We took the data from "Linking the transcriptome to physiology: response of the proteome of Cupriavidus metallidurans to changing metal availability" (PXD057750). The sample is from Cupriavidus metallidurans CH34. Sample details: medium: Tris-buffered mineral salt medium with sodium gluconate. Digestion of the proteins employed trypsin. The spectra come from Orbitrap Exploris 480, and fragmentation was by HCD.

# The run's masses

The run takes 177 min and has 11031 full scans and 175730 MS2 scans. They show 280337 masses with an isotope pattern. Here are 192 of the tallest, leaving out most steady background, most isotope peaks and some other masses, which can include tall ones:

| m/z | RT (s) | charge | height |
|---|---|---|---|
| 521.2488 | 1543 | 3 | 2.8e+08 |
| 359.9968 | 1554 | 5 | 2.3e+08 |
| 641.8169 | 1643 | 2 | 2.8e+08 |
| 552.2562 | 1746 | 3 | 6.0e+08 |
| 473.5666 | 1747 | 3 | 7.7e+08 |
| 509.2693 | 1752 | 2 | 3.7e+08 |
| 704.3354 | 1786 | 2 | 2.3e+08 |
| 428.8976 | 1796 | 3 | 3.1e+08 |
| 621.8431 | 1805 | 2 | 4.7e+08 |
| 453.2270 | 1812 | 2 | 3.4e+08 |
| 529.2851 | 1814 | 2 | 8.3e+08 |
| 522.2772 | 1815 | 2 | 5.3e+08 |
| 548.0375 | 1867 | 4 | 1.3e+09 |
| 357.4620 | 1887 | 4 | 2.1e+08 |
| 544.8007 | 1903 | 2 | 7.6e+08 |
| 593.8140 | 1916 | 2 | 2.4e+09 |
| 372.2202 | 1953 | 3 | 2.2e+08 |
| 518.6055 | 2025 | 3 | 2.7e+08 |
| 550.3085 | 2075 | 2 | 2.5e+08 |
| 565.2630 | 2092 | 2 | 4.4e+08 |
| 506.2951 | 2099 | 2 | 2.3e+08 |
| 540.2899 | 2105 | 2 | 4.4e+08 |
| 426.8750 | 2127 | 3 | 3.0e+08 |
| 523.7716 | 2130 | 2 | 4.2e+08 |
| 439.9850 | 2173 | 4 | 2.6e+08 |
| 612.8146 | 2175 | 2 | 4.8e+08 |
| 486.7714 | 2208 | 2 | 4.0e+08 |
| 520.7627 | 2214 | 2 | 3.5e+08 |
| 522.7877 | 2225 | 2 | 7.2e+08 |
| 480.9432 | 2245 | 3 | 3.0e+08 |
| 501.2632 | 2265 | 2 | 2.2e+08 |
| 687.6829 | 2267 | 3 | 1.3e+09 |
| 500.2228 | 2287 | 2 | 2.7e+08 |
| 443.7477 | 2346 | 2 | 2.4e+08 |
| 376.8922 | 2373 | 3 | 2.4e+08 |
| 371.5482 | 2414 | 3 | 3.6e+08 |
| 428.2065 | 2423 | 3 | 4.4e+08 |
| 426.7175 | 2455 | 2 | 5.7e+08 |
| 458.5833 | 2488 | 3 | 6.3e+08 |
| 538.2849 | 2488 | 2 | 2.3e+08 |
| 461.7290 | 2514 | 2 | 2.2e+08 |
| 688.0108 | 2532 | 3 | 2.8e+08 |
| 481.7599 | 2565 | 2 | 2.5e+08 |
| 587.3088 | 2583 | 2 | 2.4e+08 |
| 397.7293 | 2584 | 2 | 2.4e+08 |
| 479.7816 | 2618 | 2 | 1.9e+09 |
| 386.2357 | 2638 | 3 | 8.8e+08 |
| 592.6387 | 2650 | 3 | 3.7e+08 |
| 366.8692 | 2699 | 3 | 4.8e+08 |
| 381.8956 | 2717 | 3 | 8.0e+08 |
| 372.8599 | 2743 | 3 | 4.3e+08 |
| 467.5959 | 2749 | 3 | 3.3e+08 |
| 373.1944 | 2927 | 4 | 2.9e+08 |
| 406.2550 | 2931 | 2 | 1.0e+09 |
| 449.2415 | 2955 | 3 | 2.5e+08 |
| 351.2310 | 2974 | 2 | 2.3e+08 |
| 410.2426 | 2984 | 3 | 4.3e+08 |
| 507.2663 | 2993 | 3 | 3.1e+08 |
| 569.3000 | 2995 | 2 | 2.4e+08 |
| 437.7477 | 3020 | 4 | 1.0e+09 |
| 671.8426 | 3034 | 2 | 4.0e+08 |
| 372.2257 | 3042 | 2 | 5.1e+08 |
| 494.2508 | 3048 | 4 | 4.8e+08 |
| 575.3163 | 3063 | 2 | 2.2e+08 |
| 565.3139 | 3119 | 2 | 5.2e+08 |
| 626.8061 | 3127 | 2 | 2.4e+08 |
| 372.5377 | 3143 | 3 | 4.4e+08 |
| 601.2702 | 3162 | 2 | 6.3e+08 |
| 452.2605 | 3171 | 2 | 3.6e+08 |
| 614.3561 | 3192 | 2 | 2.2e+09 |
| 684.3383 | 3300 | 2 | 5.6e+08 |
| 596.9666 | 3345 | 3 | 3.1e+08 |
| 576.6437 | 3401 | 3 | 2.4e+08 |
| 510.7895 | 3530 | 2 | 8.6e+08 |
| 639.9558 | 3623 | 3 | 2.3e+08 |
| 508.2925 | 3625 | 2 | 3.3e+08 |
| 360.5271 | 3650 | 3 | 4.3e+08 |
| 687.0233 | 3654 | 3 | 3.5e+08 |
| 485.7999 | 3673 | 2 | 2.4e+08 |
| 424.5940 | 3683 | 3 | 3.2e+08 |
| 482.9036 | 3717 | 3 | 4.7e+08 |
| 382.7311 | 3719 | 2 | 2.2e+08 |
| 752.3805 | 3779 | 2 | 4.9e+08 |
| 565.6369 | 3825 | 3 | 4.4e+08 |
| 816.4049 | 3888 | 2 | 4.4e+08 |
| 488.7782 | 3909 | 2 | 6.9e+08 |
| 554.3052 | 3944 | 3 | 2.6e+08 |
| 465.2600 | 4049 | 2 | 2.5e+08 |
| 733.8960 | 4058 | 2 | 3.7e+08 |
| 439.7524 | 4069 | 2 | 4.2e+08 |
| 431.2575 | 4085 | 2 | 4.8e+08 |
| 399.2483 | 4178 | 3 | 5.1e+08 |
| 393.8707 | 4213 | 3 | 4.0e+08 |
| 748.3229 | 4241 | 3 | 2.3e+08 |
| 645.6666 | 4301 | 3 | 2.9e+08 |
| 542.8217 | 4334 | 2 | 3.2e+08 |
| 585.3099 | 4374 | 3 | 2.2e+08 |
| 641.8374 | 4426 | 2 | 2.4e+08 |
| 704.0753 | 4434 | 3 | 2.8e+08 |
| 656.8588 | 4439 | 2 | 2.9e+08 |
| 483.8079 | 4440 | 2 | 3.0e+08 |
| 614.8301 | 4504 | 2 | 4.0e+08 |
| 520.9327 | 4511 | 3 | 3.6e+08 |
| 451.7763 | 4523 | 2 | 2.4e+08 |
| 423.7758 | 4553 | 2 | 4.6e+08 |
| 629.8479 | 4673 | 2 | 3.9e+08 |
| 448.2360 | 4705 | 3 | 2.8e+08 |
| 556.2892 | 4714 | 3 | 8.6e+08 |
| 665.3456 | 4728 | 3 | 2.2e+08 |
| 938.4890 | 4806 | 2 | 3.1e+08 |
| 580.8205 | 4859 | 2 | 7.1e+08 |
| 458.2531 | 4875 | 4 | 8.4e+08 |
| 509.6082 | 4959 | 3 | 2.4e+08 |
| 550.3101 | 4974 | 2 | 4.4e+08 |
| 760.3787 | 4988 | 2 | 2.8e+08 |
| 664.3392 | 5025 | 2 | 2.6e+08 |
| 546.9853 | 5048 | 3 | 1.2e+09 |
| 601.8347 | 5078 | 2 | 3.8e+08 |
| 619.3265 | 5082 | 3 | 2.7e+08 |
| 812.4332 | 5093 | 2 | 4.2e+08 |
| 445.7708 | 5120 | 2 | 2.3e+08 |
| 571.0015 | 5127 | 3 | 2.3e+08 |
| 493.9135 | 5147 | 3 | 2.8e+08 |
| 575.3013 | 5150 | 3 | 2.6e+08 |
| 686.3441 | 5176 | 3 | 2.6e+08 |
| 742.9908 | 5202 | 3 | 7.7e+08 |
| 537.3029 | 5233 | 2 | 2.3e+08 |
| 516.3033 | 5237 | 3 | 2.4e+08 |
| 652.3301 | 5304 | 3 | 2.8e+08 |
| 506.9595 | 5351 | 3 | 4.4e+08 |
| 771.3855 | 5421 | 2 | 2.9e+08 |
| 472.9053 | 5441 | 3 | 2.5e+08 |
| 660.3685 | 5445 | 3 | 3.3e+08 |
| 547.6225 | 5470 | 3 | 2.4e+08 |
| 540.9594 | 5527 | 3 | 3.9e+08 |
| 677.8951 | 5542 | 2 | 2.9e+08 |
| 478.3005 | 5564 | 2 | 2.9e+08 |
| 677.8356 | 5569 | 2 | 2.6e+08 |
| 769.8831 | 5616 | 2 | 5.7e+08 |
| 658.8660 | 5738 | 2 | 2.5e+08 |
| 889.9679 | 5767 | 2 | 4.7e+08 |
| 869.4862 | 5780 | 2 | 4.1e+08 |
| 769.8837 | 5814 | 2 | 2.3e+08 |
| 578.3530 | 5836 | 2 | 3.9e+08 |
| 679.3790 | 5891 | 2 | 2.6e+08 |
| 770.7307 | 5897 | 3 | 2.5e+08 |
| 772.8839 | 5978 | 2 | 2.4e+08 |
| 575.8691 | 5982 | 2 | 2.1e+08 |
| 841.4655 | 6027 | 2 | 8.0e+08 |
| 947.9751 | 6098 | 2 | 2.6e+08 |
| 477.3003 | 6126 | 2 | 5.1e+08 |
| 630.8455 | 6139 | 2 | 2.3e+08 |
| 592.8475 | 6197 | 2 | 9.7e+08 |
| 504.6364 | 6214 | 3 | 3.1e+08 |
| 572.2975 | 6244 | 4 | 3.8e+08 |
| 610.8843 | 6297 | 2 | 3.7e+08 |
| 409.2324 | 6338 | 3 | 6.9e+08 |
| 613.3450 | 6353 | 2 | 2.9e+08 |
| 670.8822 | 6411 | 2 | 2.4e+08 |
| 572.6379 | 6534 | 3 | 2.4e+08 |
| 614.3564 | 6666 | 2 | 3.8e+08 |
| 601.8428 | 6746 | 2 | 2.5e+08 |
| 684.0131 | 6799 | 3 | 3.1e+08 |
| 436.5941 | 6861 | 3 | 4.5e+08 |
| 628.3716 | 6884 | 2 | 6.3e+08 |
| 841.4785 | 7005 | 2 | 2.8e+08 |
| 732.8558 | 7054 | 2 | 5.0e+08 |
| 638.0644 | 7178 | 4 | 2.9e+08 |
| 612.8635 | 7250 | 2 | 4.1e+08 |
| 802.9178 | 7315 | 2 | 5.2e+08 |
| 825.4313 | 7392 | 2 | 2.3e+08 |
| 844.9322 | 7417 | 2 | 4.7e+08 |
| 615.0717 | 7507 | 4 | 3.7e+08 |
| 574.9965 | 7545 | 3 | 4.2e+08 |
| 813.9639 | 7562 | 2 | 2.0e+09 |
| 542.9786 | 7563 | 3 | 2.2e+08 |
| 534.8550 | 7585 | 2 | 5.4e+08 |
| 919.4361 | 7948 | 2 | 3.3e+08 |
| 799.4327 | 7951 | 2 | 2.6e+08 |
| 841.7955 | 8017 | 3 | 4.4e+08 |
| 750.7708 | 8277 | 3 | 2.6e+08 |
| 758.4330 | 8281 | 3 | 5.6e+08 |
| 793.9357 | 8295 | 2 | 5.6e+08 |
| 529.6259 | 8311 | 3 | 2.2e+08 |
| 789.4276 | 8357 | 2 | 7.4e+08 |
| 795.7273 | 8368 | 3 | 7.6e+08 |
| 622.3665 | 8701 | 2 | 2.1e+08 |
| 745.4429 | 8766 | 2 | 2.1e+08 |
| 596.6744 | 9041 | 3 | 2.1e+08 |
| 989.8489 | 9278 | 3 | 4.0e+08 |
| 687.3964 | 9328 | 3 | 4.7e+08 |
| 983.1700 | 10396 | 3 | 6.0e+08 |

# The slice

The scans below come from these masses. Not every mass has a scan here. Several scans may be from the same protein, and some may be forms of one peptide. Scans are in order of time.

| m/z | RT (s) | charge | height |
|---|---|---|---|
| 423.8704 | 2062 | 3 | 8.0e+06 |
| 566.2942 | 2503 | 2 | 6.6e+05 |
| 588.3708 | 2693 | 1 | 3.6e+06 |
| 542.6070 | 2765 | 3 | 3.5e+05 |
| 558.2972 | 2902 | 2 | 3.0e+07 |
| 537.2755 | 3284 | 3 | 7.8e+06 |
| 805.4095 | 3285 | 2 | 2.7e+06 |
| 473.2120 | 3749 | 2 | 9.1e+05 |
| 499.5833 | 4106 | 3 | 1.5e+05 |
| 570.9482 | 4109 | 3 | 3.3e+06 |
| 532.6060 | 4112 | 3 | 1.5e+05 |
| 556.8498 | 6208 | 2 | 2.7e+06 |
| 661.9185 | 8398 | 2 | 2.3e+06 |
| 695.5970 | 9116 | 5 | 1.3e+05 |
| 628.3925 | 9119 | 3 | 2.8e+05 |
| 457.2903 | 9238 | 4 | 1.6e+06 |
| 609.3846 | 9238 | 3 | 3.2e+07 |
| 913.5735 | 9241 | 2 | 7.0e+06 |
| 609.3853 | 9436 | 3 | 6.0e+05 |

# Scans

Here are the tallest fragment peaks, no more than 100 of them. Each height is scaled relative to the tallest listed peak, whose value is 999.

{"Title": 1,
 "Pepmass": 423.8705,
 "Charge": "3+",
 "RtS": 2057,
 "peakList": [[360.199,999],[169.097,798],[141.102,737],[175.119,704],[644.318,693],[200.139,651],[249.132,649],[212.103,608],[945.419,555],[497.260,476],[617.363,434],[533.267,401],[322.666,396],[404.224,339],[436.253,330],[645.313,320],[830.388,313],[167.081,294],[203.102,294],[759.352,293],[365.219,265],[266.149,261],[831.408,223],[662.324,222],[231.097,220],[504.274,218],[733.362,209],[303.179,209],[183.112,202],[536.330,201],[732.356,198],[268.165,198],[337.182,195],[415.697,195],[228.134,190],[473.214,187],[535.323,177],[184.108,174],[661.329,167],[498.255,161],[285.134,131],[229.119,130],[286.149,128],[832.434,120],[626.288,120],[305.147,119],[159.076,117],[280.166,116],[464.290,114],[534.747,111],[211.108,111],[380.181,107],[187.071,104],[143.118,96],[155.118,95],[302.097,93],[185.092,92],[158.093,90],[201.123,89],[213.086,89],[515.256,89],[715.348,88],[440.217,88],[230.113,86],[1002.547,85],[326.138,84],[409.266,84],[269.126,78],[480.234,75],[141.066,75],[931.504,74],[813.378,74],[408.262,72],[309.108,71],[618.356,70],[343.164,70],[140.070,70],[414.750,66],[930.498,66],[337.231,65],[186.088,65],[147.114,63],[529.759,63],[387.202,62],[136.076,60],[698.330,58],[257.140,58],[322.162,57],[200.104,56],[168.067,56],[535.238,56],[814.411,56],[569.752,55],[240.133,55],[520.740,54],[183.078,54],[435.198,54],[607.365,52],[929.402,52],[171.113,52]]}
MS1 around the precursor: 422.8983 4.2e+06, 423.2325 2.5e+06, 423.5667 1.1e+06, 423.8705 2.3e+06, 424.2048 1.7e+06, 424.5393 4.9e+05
Proposed sequence: PNLDADFHGQR
Confidence in the match: secure
From: Phosphoribosylformylglycinamidine cyclo-ligase (purM, Q1LJ92)
Annotation: 158.093 (y1-NH3), 175.119 (y1), 184.108 (a2), 212.103 (b2), 249.132 (y4 2+), 286.149 (y2-NH3), 302.097 (int. DAD), 303.179 (y2), 322.666 (y5 2+), 360.199 (y3), 380.181 (y6 2+), 415.697 (y7 2+), 440.217 (b4), 473.214 (y8 2+), 480.234 (y4-NH3), 497.260 (y4), 520.740 (y9-H2O 2+), 529.759 (y9 2+), 626.288 (b6), 644.318 (y5), 759.352 (y6), 830.388 (y7), 945.419 (y8)

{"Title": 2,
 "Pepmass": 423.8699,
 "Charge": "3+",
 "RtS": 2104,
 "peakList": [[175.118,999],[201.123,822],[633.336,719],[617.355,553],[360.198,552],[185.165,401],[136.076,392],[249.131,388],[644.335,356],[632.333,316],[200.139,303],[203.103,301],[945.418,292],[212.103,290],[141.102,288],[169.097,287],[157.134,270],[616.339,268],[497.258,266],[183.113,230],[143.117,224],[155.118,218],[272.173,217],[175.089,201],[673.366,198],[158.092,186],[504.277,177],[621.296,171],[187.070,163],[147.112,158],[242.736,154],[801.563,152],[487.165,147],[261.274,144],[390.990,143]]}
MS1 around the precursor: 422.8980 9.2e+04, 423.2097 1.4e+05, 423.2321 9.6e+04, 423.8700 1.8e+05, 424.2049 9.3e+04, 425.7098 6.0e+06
Same precursor as scan 1. Shared peaks include that scan's b2, y1, y3, y4, y4 2+ and y8.
Proposed sequence: PNLDADFHGQR
Confidence in the match: secure
From: Phosphoribosylformylglycinamidine cyclo-ligase (purM, Q1LJ92)
Annotation: 158.092 (y1-NH3), 175.118 (y1), 212.103 (b2), 249.131 (y4 2+), 360.198 (y3), 497.258 (y4), 644.335 (y5), 945.418 (y8)

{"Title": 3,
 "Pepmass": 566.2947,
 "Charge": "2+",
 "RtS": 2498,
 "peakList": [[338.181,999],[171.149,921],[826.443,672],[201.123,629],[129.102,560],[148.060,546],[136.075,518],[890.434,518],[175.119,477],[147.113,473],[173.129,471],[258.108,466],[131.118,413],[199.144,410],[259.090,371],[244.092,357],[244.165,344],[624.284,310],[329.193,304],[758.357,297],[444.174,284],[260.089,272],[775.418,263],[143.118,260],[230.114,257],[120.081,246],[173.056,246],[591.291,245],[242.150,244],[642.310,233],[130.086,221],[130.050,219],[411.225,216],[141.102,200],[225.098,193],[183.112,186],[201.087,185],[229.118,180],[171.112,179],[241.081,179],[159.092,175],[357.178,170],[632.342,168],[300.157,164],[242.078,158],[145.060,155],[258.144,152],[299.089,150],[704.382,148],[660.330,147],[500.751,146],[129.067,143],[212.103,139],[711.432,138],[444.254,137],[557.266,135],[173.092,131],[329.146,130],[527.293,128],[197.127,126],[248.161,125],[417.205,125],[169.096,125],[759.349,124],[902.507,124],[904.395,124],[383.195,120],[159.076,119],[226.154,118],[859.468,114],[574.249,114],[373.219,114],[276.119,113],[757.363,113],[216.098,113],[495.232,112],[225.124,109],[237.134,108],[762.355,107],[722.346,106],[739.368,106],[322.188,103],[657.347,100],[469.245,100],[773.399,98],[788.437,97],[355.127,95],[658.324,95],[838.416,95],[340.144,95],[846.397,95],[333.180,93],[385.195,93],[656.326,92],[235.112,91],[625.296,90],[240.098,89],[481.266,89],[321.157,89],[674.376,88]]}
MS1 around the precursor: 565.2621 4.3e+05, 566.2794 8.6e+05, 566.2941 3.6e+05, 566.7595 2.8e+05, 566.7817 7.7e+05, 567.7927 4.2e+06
Proposed sequence: LQDAIM[+15.9949]APTR
Confidence in the match: probable
From: Phosphoribosylformylglycinamidine cyclo-ligase (purM, Q1LJ92)
Annotation: 175.119 (y1), 225.124 (b2-NH3), 242.150 (b2), 340.144 (b3-NH3), 357.178 (b3), 373.219 (y3), 444.254 (y4), 500.751 (y9-H2O 2+), 527.293 (y5-CH4SO), 591.291 (y5), 704.382 (y6), 775.418 (y7), 826.443 (y8-CH4SO), 838.416 (b8-H2O), 890.434 (y8)

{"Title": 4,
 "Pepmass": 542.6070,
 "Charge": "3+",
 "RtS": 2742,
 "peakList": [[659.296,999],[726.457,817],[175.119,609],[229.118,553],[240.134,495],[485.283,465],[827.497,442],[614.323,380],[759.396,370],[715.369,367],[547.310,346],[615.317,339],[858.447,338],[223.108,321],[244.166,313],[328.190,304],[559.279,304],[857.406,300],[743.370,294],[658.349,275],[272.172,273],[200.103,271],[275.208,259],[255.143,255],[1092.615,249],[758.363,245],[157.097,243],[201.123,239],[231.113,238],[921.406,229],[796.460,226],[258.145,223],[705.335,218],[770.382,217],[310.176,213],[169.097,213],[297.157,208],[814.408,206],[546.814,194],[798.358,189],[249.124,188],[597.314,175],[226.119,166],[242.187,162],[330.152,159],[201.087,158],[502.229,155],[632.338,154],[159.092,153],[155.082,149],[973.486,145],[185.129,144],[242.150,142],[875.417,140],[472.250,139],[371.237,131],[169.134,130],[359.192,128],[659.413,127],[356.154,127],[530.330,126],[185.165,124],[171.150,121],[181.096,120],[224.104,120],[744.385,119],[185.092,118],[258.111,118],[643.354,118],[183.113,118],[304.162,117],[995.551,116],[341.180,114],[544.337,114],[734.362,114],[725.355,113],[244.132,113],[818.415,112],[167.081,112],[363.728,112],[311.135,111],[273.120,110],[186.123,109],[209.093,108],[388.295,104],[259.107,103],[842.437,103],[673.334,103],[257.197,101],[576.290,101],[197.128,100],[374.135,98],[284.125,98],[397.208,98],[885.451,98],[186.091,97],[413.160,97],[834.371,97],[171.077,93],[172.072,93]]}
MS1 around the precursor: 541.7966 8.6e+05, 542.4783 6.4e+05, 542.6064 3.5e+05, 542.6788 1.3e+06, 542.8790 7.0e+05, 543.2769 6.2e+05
Proposed sequence: GM[+15.9949]AHITGGGLTENVPR
Confidence in the match: probable
From: Phosphoribosylformylglycinamidine cyclo-ligase (purM, Q1LJ92)
Annotation: 175.119 (y1), 186.123 (y3 2+), 255.143 (y2-NH3), 272.172 (y2), 371.237 (y3), 413.160 (b4), 485.283 (y4), 614.323 (y5), 715.369 (y6), 734.362 (b9-CH4SO), 798.358 (b9)

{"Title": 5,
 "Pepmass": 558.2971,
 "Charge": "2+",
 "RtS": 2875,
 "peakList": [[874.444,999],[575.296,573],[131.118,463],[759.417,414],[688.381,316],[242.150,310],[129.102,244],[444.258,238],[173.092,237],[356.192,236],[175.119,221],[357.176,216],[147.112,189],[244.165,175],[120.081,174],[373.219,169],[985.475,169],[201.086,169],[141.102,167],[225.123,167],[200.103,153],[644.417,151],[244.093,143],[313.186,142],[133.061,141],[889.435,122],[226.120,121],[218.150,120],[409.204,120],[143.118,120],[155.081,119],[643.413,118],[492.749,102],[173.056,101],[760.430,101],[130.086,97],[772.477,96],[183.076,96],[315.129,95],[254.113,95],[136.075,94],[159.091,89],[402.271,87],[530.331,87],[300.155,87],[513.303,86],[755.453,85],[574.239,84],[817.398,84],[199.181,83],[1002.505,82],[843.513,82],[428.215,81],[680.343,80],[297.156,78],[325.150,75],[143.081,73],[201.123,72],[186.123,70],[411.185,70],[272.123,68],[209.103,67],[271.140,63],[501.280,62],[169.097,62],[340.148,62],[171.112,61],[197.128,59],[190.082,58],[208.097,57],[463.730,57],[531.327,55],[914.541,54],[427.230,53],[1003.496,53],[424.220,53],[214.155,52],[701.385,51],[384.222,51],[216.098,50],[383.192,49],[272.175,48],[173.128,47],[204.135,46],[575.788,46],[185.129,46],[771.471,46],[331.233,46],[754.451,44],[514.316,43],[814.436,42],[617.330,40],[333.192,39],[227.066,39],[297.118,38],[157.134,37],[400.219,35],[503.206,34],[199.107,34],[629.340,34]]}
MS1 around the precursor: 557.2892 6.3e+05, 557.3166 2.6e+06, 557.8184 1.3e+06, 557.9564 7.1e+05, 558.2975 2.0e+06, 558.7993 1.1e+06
Compared with scan 3, this peptide measures about 16.00 Da lighter. Recurring here: that scan's b2, b3, y1, y3 and y4. Shifted by that mass: scan 3's y5 to 575.296, y6 to 688.381, y7 to 759.417, y8 to 874.444.
Proposed sequence: LQDAIMAPTR
Confidence in the match: secure
From: Phosphoribosylformylglycinamidine cyclo-ligase (purM, Q1LJ92)
Annotation: 175.119 (y1), 214.155 (a2), 225.123 (b2-NH3), 242.150 (b2), 300.155 (int. DAI), 315.129 (int. QDA), 340.148 (b3-NH3), 356.192 (y3-NH3), 357.176 (b3), 373.219 (y3), 400.219 (a4), 411.185 (b4-NH3), 427.230 (y4-NH3), 428.215 (b4), 444.258 (y4), 492.749 (y9-H2O 2+), 575.296 (y5), 688.381 (y6), 759.417 (y7), 874.444 (y8), 985.475 (y9-NH3), 1002.505 (y9)
Probable second peptide in the scan: EAAAQIQALAK (2+, m/z 557.32): 147.112 (y1), 201.086 (b2), 218.150 (y2), 272.123 (b3), 331.233 (y3), 402.271 (y4), 530.331 (y5), 643.413 (y6), 771.471 (y7)

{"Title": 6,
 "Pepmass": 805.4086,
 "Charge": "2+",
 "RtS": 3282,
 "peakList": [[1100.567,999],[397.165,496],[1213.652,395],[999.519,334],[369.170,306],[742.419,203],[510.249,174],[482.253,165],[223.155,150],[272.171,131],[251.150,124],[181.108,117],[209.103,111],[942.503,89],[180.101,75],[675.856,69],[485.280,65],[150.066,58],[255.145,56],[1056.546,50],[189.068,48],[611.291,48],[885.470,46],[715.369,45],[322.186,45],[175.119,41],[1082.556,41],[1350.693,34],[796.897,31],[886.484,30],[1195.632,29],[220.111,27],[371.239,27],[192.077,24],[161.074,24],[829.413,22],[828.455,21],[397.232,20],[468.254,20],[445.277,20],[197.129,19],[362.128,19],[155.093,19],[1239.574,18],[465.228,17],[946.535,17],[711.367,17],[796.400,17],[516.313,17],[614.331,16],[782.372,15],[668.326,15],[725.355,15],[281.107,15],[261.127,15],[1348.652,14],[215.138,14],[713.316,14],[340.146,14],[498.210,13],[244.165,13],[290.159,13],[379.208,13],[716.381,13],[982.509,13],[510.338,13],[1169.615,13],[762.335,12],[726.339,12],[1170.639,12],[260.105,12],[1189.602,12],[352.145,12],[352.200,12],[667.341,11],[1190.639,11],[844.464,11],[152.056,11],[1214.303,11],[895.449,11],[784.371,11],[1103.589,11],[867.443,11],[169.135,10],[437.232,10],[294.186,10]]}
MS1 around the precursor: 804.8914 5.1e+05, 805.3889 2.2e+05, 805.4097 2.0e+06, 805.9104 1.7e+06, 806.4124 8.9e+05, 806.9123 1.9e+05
Against scan 4, this peptide measures about 16.00 Da lighter. Shared peaks include scan 4's y1, y2, y3, y4, y5 and y6. Shifted by that mass: that scan's b4 to 397.165, b9 to 782.372.
Proposed sequence: GMAHITGGGLTENVPR
Confidence in the match: secure
From: Phosphoribosylformylglycinamidine cyclo-ligase (purM, Q1LJ92)
Annotation: 161.074 (a2), 169.135 (int. VP-CO), 175.119 (y1), 181.108 (int. AH-CO), 189.068 (b2), 197.129 (int. VP), 209.103 (int. AH), 215.138 (int. IT), 223.155 (int. HI-CO), 251.150 (int. HI), 255.145 (y2-NH3), 260.105 (b3), 272.171 (y2), 322.186 (int. AHI), 352.200 (int. HIT), 369.170 (a4), 371.239 (y3), 397.165 (b4), 468.254 (y4-NH3), 482.253 (a5), 485.280 (y4), 510.249 (b5), 611.291 (b6), 614.331 (y5), 667.341 (y13-NH3 2+), 668.326 (b7), 675.856 (y13 2+), 711.367 (y14 2+), 715.369 (y6), 782.372 (b9), 796.400 (precursor-H2O 2+), 796.897 (precursor-NH3 2+), 828.455 (y7), 867.443 (a10), 885.470 (y8), 895.449 (b10), 942.503 (y9), 982.509 (y10-NH3), 999.519 (y10), 1082.556 (y11-H2O), 1100.567 (y11), 1195.632 (y12-H2O), 1213.652 (y12), 1239.574 (b13), 1350.693 (y13)

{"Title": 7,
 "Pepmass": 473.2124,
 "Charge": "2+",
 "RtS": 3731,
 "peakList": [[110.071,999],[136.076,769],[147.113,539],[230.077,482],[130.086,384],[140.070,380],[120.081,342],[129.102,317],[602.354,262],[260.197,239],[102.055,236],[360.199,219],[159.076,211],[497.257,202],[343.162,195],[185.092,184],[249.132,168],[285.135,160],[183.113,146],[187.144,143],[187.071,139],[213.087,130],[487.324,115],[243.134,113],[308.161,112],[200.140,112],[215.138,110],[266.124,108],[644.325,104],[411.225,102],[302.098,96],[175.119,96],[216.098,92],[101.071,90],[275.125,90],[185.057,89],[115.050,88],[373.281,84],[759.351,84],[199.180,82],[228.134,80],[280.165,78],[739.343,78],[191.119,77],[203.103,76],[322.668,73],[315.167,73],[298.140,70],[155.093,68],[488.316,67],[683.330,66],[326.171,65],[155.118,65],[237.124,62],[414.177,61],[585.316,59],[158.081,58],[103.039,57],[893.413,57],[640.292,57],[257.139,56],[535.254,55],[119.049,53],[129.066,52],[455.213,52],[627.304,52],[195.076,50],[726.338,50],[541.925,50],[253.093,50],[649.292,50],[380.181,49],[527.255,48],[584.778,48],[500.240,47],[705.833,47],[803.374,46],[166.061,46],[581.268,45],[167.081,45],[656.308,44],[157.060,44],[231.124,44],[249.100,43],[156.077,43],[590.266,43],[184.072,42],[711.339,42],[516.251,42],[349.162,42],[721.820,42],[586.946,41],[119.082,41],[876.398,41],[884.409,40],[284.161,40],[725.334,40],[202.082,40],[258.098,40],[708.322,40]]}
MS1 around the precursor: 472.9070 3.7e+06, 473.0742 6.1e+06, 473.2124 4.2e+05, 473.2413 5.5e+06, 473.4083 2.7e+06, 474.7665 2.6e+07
Proposed sequence: DADFHGQR
Confidence in the match: uncertain
From: Phosphoribosylformylglycinamidine cyclo-ligase (purM, Q1LJ92), if the peptide is right
Annotation: 101.071 (imm Q), 110.071 (imm H), 120.081 (imm F), 159.076 (a2), 175.119 (y1), 187.071 (b2), 249.132 (y4 2+), 302.098 (b3), 322.668 (y5 2+), 360.199 (y3), 380.181 (y6 2+), 497.257 (y4), 627.304 (y5-NH3), 644.325 (y5), 759.351 (y6)

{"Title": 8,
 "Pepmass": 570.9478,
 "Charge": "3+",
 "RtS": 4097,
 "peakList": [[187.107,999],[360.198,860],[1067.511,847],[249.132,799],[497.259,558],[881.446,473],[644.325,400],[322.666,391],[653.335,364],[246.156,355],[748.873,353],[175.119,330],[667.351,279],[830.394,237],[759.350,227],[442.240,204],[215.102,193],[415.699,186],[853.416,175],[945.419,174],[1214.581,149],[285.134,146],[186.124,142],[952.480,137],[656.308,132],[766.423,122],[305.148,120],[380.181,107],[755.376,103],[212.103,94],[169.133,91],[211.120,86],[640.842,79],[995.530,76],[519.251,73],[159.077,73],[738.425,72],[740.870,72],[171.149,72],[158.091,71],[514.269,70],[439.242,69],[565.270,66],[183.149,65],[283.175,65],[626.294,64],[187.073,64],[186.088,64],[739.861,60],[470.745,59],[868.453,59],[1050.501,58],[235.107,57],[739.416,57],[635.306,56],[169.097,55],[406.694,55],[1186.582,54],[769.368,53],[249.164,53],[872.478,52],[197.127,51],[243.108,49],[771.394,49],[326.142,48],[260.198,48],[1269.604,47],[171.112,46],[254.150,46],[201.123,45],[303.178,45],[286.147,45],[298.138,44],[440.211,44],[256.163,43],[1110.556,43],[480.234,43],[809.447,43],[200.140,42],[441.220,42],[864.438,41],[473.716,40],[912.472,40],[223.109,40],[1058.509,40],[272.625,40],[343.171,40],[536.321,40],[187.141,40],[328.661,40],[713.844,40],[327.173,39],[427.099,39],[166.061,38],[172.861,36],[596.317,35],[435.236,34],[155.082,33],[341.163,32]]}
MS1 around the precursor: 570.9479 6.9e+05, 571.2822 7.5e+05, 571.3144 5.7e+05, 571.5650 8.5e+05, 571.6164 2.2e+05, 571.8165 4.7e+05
Compared with scan 1, this peptide measures about 441.23 Da heavier. Recurring here: that scan's y4 2+, y5, y5 2+, y6, y6 2+, y7, y7 2+ and y8. Moved by the same mass: that scan's b2 to 653.335 (b6 here), b4 to 881.446 (b8 here), b6 to 1067.511 (b10 here).
Proposed sequence: DVARPNLDADFHGQR
Confidence in the match: secure
From: Phosphoribosylformylglycinamidine cyclo-ligase (purM, Q1LJ92)
Annotation: 158.091 (y1-NH3), 159.077 (int. DA-CO), 171.112 (int. VA), 175.119 (y1), 186.088 (int. GQ), 187.073 (int. DA), 187.107 (a2), 212.103 (int. PN), 215.102 (b2), 249.132 (y4 2+), 285.134 (int. FH), 286.147 (y2-NH3), 303.178 (y2), 322.666 (y5 2+), 327.173 (b6 2+), 343.171 (y3-NH3), 360.198 (y3), 380.181 (y6 2+), 406.694 (y7-H2O 2+), 415.699 (y7 2+), 439.242 (int. ARPN), 440.211 (int. PNLD), 441.220 (b8 2+), 442.240 (b4), 480.234 (y4-NH3), 497.259 (y4), 565.270 (precursor-NH3 3+), 626.294 (y11-H2O 2+), 635.306 (y11 2+), 644.325 (y5), 653.335 (b6), 738.425 (a7), 739.861 (y13-H2O 2+), 748.873 (y13 2+), 759.350 (y6), 766.423 (b7), 830.394 (y7), 881.446 (b8), 945.419 (y8), 952.480 (b9), 1058.509 (y9), 1067.511 (b10), 1186.582 (a11), 1214.581 (b11), 1269.604 (y11)

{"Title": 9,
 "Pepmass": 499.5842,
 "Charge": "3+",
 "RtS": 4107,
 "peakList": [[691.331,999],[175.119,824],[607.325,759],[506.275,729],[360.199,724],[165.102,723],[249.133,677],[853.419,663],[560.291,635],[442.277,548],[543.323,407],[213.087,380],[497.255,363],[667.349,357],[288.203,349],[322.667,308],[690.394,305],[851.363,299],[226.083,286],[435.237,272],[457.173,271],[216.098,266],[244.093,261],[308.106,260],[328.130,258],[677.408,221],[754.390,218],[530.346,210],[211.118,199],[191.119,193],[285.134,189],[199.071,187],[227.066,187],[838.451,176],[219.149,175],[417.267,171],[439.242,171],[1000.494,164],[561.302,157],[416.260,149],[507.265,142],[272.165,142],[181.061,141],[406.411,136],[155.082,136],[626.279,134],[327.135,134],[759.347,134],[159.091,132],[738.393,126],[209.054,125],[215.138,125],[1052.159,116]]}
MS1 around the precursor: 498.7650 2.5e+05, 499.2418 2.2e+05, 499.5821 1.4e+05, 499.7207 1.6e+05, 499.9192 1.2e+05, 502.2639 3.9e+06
Against scan 8, the neutral mass is about 214.09 Da lighter. Shared peaks include scan 8's y1, y3, y4, y4 2+, y5 2+ and y6. Moved by the same mass: scan 8's b6 to 439.242 (b4 here), b8 to 667.349 (b6 here), b9 to 738.393 (b7 here), b10 to 853.419 (b8 here), b11 to 1000.494 (b9 here).
Proposed sequence: ARPNLDADFHGQR
Confidence in the match: secure
From: Phosphoribosylformylglycinamidine cyclo-ligase (purM, Q1LJ92)
Annotation: 175.119 (y1), 211.118 (b2-NH3), 249.133 (y4 2+), 322.667 (y5 2+), 360.199 (y3), 439.242 (b4), 497.255 (y4), 626.279 (int. PNLDAD), 667.349 (b6), 738.393 (b7), 759.347 (y6), 853.419 (b8), 1000.494 (b9)

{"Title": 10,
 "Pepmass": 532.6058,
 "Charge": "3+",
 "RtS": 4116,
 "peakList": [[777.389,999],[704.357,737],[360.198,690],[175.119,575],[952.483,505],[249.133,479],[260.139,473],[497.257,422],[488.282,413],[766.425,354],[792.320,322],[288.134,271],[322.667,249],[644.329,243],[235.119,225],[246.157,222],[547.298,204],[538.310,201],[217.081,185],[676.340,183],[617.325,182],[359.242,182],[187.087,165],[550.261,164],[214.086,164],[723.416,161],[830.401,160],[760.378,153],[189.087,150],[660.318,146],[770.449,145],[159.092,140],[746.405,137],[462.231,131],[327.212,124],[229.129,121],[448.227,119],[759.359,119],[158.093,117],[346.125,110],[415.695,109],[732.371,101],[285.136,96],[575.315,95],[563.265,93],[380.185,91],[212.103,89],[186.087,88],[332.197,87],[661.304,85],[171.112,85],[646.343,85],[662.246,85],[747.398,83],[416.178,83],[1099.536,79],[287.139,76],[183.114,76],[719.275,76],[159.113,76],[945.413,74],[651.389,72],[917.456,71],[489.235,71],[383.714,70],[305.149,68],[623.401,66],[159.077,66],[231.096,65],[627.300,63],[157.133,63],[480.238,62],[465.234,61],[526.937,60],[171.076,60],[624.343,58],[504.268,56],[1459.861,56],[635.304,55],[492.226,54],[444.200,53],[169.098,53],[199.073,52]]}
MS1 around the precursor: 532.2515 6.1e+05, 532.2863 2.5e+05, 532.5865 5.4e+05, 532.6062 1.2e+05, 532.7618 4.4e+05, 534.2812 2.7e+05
Relative to scan 9, this peptide measures about 99.06 Da heavier. The peaks in common include that scan's y1, y3, y4, y4 2+, y5 2+ and y6. Moved by the same mass: that scan's b4 to 538.310 (b5 here), b6 to 766.425 (b7 here), b8 to 952.483 (b9 here), b9 to 1099.536 (b10 here).
Proposed sequence: VARPNLDADFHGQR
Confidence in the match: secure
From: Phosphoribosylformylglycinamidine cyclo-ligase (purM, Q1LJ92)
Annotation: 158.093 (y1-NH3), 171.112 (b2), 175.119 (y1), 186.087 (int. GQ), 212.103 (int. PN), 249.133 (y4 2+), 285.136 (int. FH), 322.667 (y5 2+), 327.212 (b3), 360.198 (y3), 380.185 (y6 2+), 383.714 (b7 2+), 415.695 (y7 2+), 480.238 (y4-NH3), 497.257 (y4), 526.937 (precursor-NH3 3+), 538.310 (b5), 623.401 (a6), 627.300 (y5-NH3), 635.304 (y11 2+), 644.329 (y5), 651.389 (b6), 704.357 (y12-H2O 2+), 759.359 (y6), 766.425 (b7), 830.401 (y7), 945.413 (y8), 952.483 (b9), 1099.536 (b10)

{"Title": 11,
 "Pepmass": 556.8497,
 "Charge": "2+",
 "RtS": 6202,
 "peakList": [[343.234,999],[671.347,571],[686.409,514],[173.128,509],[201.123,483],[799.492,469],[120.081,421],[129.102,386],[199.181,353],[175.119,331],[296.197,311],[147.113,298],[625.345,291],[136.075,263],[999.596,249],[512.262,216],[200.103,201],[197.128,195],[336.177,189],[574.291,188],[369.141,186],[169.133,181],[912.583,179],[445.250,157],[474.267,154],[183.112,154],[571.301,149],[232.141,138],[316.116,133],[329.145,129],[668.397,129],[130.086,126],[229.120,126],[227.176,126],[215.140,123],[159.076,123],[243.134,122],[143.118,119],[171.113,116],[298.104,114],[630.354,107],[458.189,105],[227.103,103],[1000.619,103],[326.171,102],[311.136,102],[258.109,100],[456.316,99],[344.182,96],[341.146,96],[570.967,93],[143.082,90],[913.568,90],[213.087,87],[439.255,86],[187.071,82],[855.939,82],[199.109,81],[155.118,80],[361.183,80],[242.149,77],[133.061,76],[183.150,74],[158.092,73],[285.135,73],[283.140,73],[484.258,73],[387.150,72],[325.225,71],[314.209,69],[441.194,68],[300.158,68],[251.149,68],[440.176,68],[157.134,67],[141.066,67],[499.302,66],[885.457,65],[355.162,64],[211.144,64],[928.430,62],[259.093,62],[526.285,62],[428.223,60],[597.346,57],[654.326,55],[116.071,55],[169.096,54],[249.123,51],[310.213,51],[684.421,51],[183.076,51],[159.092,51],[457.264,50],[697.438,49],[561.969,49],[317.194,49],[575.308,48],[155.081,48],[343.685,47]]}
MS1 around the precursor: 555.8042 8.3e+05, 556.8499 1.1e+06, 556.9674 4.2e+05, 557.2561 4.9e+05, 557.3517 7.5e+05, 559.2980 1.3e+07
Proposed sequence: LSLIETLPVK
Confidence in the match: secure
From: Phosphoribosylformylglycinamidine cyclo-ligase (purM, Q1LJ92)
Annotation: 129.102 (y1-H2O), 130.086 (y1-NH3), 147.113 (y1), 173.128 (a2), 183.112 (b2-H2O), 201.123 (b2), 296.197 (b3-H2O), 310.213 (int. LPV), 314.209 (b3), 325.225 (y3-H2O), 326.171 (int. IET-H2O), 343.234 (y3), 344.182 (int. IET), 456.316 (y4), 457.264 (int. LIET), 668.397 (y6-H2O), 686.409 (y6), 799.492 (y7), 912.583 (y8)

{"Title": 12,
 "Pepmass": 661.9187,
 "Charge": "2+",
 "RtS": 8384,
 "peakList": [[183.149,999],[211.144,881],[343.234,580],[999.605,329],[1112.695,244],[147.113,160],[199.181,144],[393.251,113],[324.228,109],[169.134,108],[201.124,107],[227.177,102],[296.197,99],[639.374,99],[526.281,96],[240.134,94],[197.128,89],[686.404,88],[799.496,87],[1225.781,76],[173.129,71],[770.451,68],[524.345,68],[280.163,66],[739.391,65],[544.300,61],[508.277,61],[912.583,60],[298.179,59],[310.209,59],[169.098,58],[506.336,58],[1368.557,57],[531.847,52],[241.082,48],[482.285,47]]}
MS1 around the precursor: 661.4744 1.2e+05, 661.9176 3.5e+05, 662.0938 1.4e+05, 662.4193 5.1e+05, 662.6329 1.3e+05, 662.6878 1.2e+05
Relative to scan 11, the neutral mass is about 210.14 Da heavier. The peaks in common include that scan's y1, y3, y6, y7 and y8. Moved by the same mass: scan 11's b3 to 524.345 (b5 here).
Proposed sequence: PLLSLIETLPVK
Confidence in the match: secure
From: Phosphoribosylformylglycinamidine cyclo-ligase (purM, Q1LJ92)
Annotation: 147.113 (y1), 169.134 (int. PV-CO), 173.129 (int. LS-CO), 183.149 (a2), 197.128 (int. PV), 199.181 (int. LL-CO), 201.124 (int. LS), 211.144 (b2), 227.177 (int. LL), 324.228 (b3), 343.234 (y3), 393.251 (b4-H2O), 506.336 (b5-H2O), 524.345 (b5), 686.404 (y6), 799.496 (y7), 912.583 (y8), 999.605 (y9), 1112.695 (y10), 1225.781 (y11)

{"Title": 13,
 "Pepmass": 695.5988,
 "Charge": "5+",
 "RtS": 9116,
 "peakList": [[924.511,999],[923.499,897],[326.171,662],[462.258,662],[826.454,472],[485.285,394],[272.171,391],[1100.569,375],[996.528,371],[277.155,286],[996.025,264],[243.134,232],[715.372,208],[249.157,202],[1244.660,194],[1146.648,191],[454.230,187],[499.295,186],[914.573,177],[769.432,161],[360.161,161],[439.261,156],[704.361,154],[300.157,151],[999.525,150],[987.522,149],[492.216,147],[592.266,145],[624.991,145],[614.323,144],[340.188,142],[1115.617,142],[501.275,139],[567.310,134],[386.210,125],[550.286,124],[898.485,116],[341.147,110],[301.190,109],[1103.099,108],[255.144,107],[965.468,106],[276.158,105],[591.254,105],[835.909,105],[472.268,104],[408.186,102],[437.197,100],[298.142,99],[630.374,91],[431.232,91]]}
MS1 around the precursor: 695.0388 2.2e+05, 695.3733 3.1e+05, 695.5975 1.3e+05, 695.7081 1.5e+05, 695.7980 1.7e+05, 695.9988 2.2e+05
Proposed sequence: IYVKPLLSLIETLPVK[+57.0215]GMAHITGGGLTENVPR
Confidence in the match: outside chance
Lower-ranked matches: IYVKPLLSLIETLPVKGMAH[+57.0215]ITGGGLTENVPR [outside chance]
From: Phosphoribosylformylglycinamidine cyclo-ligase (purM, Q1LJ92), if the peptide is right
Annotation under the best match: 249.157 (a2), 255.144 (y2-NH3), 272.171 (y2), 277.155 (b2), 301.190 (b5 2+), 485.285 (y4), 614.323 (y5), 715.372 (y6), 914.573 (b8), 987.522 (y19-NH3 2+), 996.025 (y19 2+), 996.528 (y19 2+ iso1), 999.525 (y10), 1100.569 (y11), 1103.099 (y21 2+)

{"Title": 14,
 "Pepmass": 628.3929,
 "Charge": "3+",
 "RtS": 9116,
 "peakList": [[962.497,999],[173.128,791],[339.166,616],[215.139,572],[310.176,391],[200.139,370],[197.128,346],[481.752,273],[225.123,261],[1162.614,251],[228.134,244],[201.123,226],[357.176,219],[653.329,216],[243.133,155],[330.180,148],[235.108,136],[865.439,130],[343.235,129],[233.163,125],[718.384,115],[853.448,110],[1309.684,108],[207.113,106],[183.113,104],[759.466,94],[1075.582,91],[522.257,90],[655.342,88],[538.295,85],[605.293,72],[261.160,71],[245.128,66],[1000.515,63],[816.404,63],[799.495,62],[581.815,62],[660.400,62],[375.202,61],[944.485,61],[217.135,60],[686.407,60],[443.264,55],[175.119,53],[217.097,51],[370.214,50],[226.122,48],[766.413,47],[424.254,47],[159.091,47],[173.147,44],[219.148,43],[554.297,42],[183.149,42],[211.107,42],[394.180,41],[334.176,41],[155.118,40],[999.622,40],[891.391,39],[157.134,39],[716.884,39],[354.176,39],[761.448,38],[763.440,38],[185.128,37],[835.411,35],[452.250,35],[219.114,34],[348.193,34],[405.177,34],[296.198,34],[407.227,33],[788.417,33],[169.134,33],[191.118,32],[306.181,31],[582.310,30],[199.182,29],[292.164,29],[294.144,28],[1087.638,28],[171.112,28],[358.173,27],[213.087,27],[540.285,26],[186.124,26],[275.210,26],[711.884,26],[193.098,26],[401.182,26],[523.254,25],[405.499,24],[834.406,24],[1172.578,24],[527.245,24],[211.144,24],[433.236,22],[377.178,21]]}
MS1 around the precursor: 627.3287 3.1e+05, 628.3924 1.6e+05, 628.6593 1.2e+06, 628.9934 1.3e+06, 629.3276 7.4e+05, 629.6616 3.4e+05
Proposed sequence: no peptide assigned

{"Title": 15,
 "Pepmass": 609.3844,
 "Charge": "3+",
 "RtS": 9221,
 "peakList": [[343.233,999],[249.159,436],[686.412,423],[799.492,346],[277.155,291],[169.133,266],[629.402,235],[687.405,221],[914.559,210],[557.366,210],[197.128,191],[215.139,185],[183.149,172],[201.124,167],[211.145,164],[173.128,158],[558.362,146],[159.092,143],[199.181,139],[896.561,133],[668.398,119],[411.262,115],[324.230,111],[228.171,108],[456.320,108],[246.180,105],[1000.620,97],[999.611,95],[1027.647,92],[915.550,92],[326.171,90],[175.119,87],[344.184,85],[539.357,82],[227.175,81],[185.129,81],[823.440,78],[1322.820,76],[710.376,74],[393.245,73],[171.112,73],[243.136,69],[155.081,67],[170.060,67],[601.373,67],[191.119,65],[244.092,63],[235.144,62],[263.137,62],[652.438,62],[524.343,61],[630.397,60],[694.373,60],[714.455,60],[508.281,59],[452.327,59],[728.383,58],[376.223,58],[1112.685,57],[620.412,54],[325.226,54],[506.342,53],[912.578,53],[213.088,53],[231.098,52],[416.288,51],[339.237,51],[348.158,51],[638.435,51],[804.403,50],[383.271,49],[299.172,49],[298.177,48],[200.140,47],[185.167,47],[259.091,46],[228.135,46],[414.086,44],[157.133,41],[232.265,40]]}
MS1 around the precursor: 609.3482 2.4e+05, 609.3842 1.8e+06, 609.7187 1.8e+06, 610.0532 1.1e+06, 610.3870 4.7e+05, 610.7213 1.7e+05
Compared with scan 12, the neutral mass is about 503.31 Da heavier. Recurring here: that scan's y3, y6, y7, y8, y9 and y10. Shifted by that mass: scan 12's b2 to 714.455 (b6 here), b5 to 1027.647 (b9 here).
Proposed sequence: IYVKPLLSLIETLPVK
Confidence in the match: secure
From: Phosphoribosylformylglycinamidine cyclo-ligase (purM, Q1LJ92)
Annotation: 169.133 (int. PV-CO), 173.128 (int. LS-CO), 183.149 (int. PL-CO), 197.128 (int. PV), 199.181 (int. LL-CO), 201.124 (int. LS), 211.145 (int. PL), 213.088 (int. ET-H2O), 215.139 (int. TL), 227.175 (int. LL), 228.171 (y2-H2O), 231.098 (int. ET), 235.144 (int. YV-CO), 243.136 (int. IE), 246.180 (y2), 249.159 (a2), 263.137 (int. YV), 277.155 (b2), 324.230 (int. PLL), 325.226 (y3-H2O), 326.171 (int. IET-H2O), 339.237 (int. KPL), 343.233 (y3), 344.184 (int. IET), 376.223 (b3), 411.262 (int. PLLS), 456.320 (y4), 524.343 (int. PLLSL), 539.357 (y5-H2O), 557.366 (y5), 601.373 (b5), 668.398 (y6-H2O), 686.412 (y6), 714.455 (b6), 799.492 (y7), 896.561 (b8-H2O), 912.578 (y8), 914.559 (b8), 999.611 (y9), 1000.620 (y9 iso1), 1027.647 (b9), 1112.685 (y10), 1322.820 (y12)

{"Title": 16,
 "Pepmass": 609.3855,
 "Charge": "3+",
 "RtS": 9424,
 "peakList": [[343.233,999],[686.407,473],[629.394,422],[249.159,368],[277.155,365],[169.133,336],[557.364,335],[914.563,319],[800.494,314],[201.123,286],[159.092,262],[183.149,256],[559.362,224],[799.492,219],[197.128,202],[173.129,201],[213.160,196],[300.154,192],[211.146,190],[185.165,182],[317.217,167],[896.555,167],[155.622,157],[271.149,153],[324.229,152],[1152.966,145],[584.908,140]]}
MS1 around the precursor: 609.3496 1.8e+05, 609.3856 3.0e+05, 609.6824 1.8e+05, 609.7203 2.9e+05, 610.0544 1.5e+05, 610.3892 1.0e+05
The same precursor as scan 15, but 3 min later. The peaks in common include scan 15's b2, b8, y3, y5, y6 and y7.
Proposed sequence: IYVKPLLSLIETLPVK
Confidence in the match: probable
From: Phosphoribosylformylglycinamidine cyclo-ligase (purM, Q1LJ92)
Annotation: 169.133 (int. PV-CO), 173.129 (int. LS-CO), 197.128 (int. PV), 201.123 (int. LS), 249.159 (a2), 277.155 (b2), 324.229 (int. PLL), 343.233 (y3), 557.364 (y5), 686.407 (y6), 799.492 (y7), 896.555 (b8-H2O), 914.563 (b8)

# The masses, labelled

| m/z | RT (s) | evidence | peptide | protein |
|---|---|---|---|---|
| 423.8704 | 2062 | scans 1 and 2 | PNLDADFHGQR | purM |
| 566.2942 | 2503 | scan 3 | LQDAIM[+15.9949]APTR | purM |
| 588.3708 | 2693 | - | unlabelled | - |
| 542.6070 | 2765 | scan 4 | GM[+15.9949]AHITGGGLTENVPR | purM |
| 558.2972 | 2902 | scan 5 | LQDAIMAPTR | purM |
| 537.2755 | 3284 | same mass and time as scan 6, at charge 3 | GMAHITGGGLTENVPR | purM |
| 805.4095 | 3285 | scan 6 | GMAHITGGGLTENVPR | purM |
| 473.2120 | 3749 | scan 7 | DADFHGQR (only a guess) | purM, if the peptide is right |
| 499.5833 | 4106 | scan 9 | ARPNLDADFHGQR | purM |
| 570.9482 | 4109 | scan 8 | DVARPNLDADFHGQR | purM |
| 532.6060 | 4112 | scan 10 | VARPNLDADFHGQR | purM |
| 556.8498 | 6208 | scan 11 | LSLIETLPVK | purM |
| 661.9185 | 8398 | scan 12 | PLLSLIETLPVK | purM |
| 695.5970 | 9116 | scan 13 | IYVKPLLSLIETLPVK[+57.0215]GMAHITGGGLTENVPR (only a guess) | purM, if the peptide is right |
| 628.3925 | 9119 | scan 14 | unlabelled | - |
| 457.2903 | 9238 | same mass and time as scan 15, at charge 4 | IYVKPLLSLIETLPVK | purM |
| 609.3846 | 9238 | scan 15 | IYVKPLLSLIETLPVK | purM |
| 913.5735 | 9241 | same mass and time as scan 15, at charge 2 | IYVKPLLSLIETLPVK | purM |
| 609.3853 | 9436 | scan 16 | IYVKPLLSLIETLPVK | purM |

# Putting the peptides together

- Scans 1, 2, 3, 4, 5, 6, 8, 9, 10, 11, 12, 15 and 16: 9 peptides of Phosphoribosylformylglycinamidine cyclo-ligase (purM, Q1LJ92). These scans cover residues 207-263 of its 350 residues. Scans 7 and 13 may belong here too.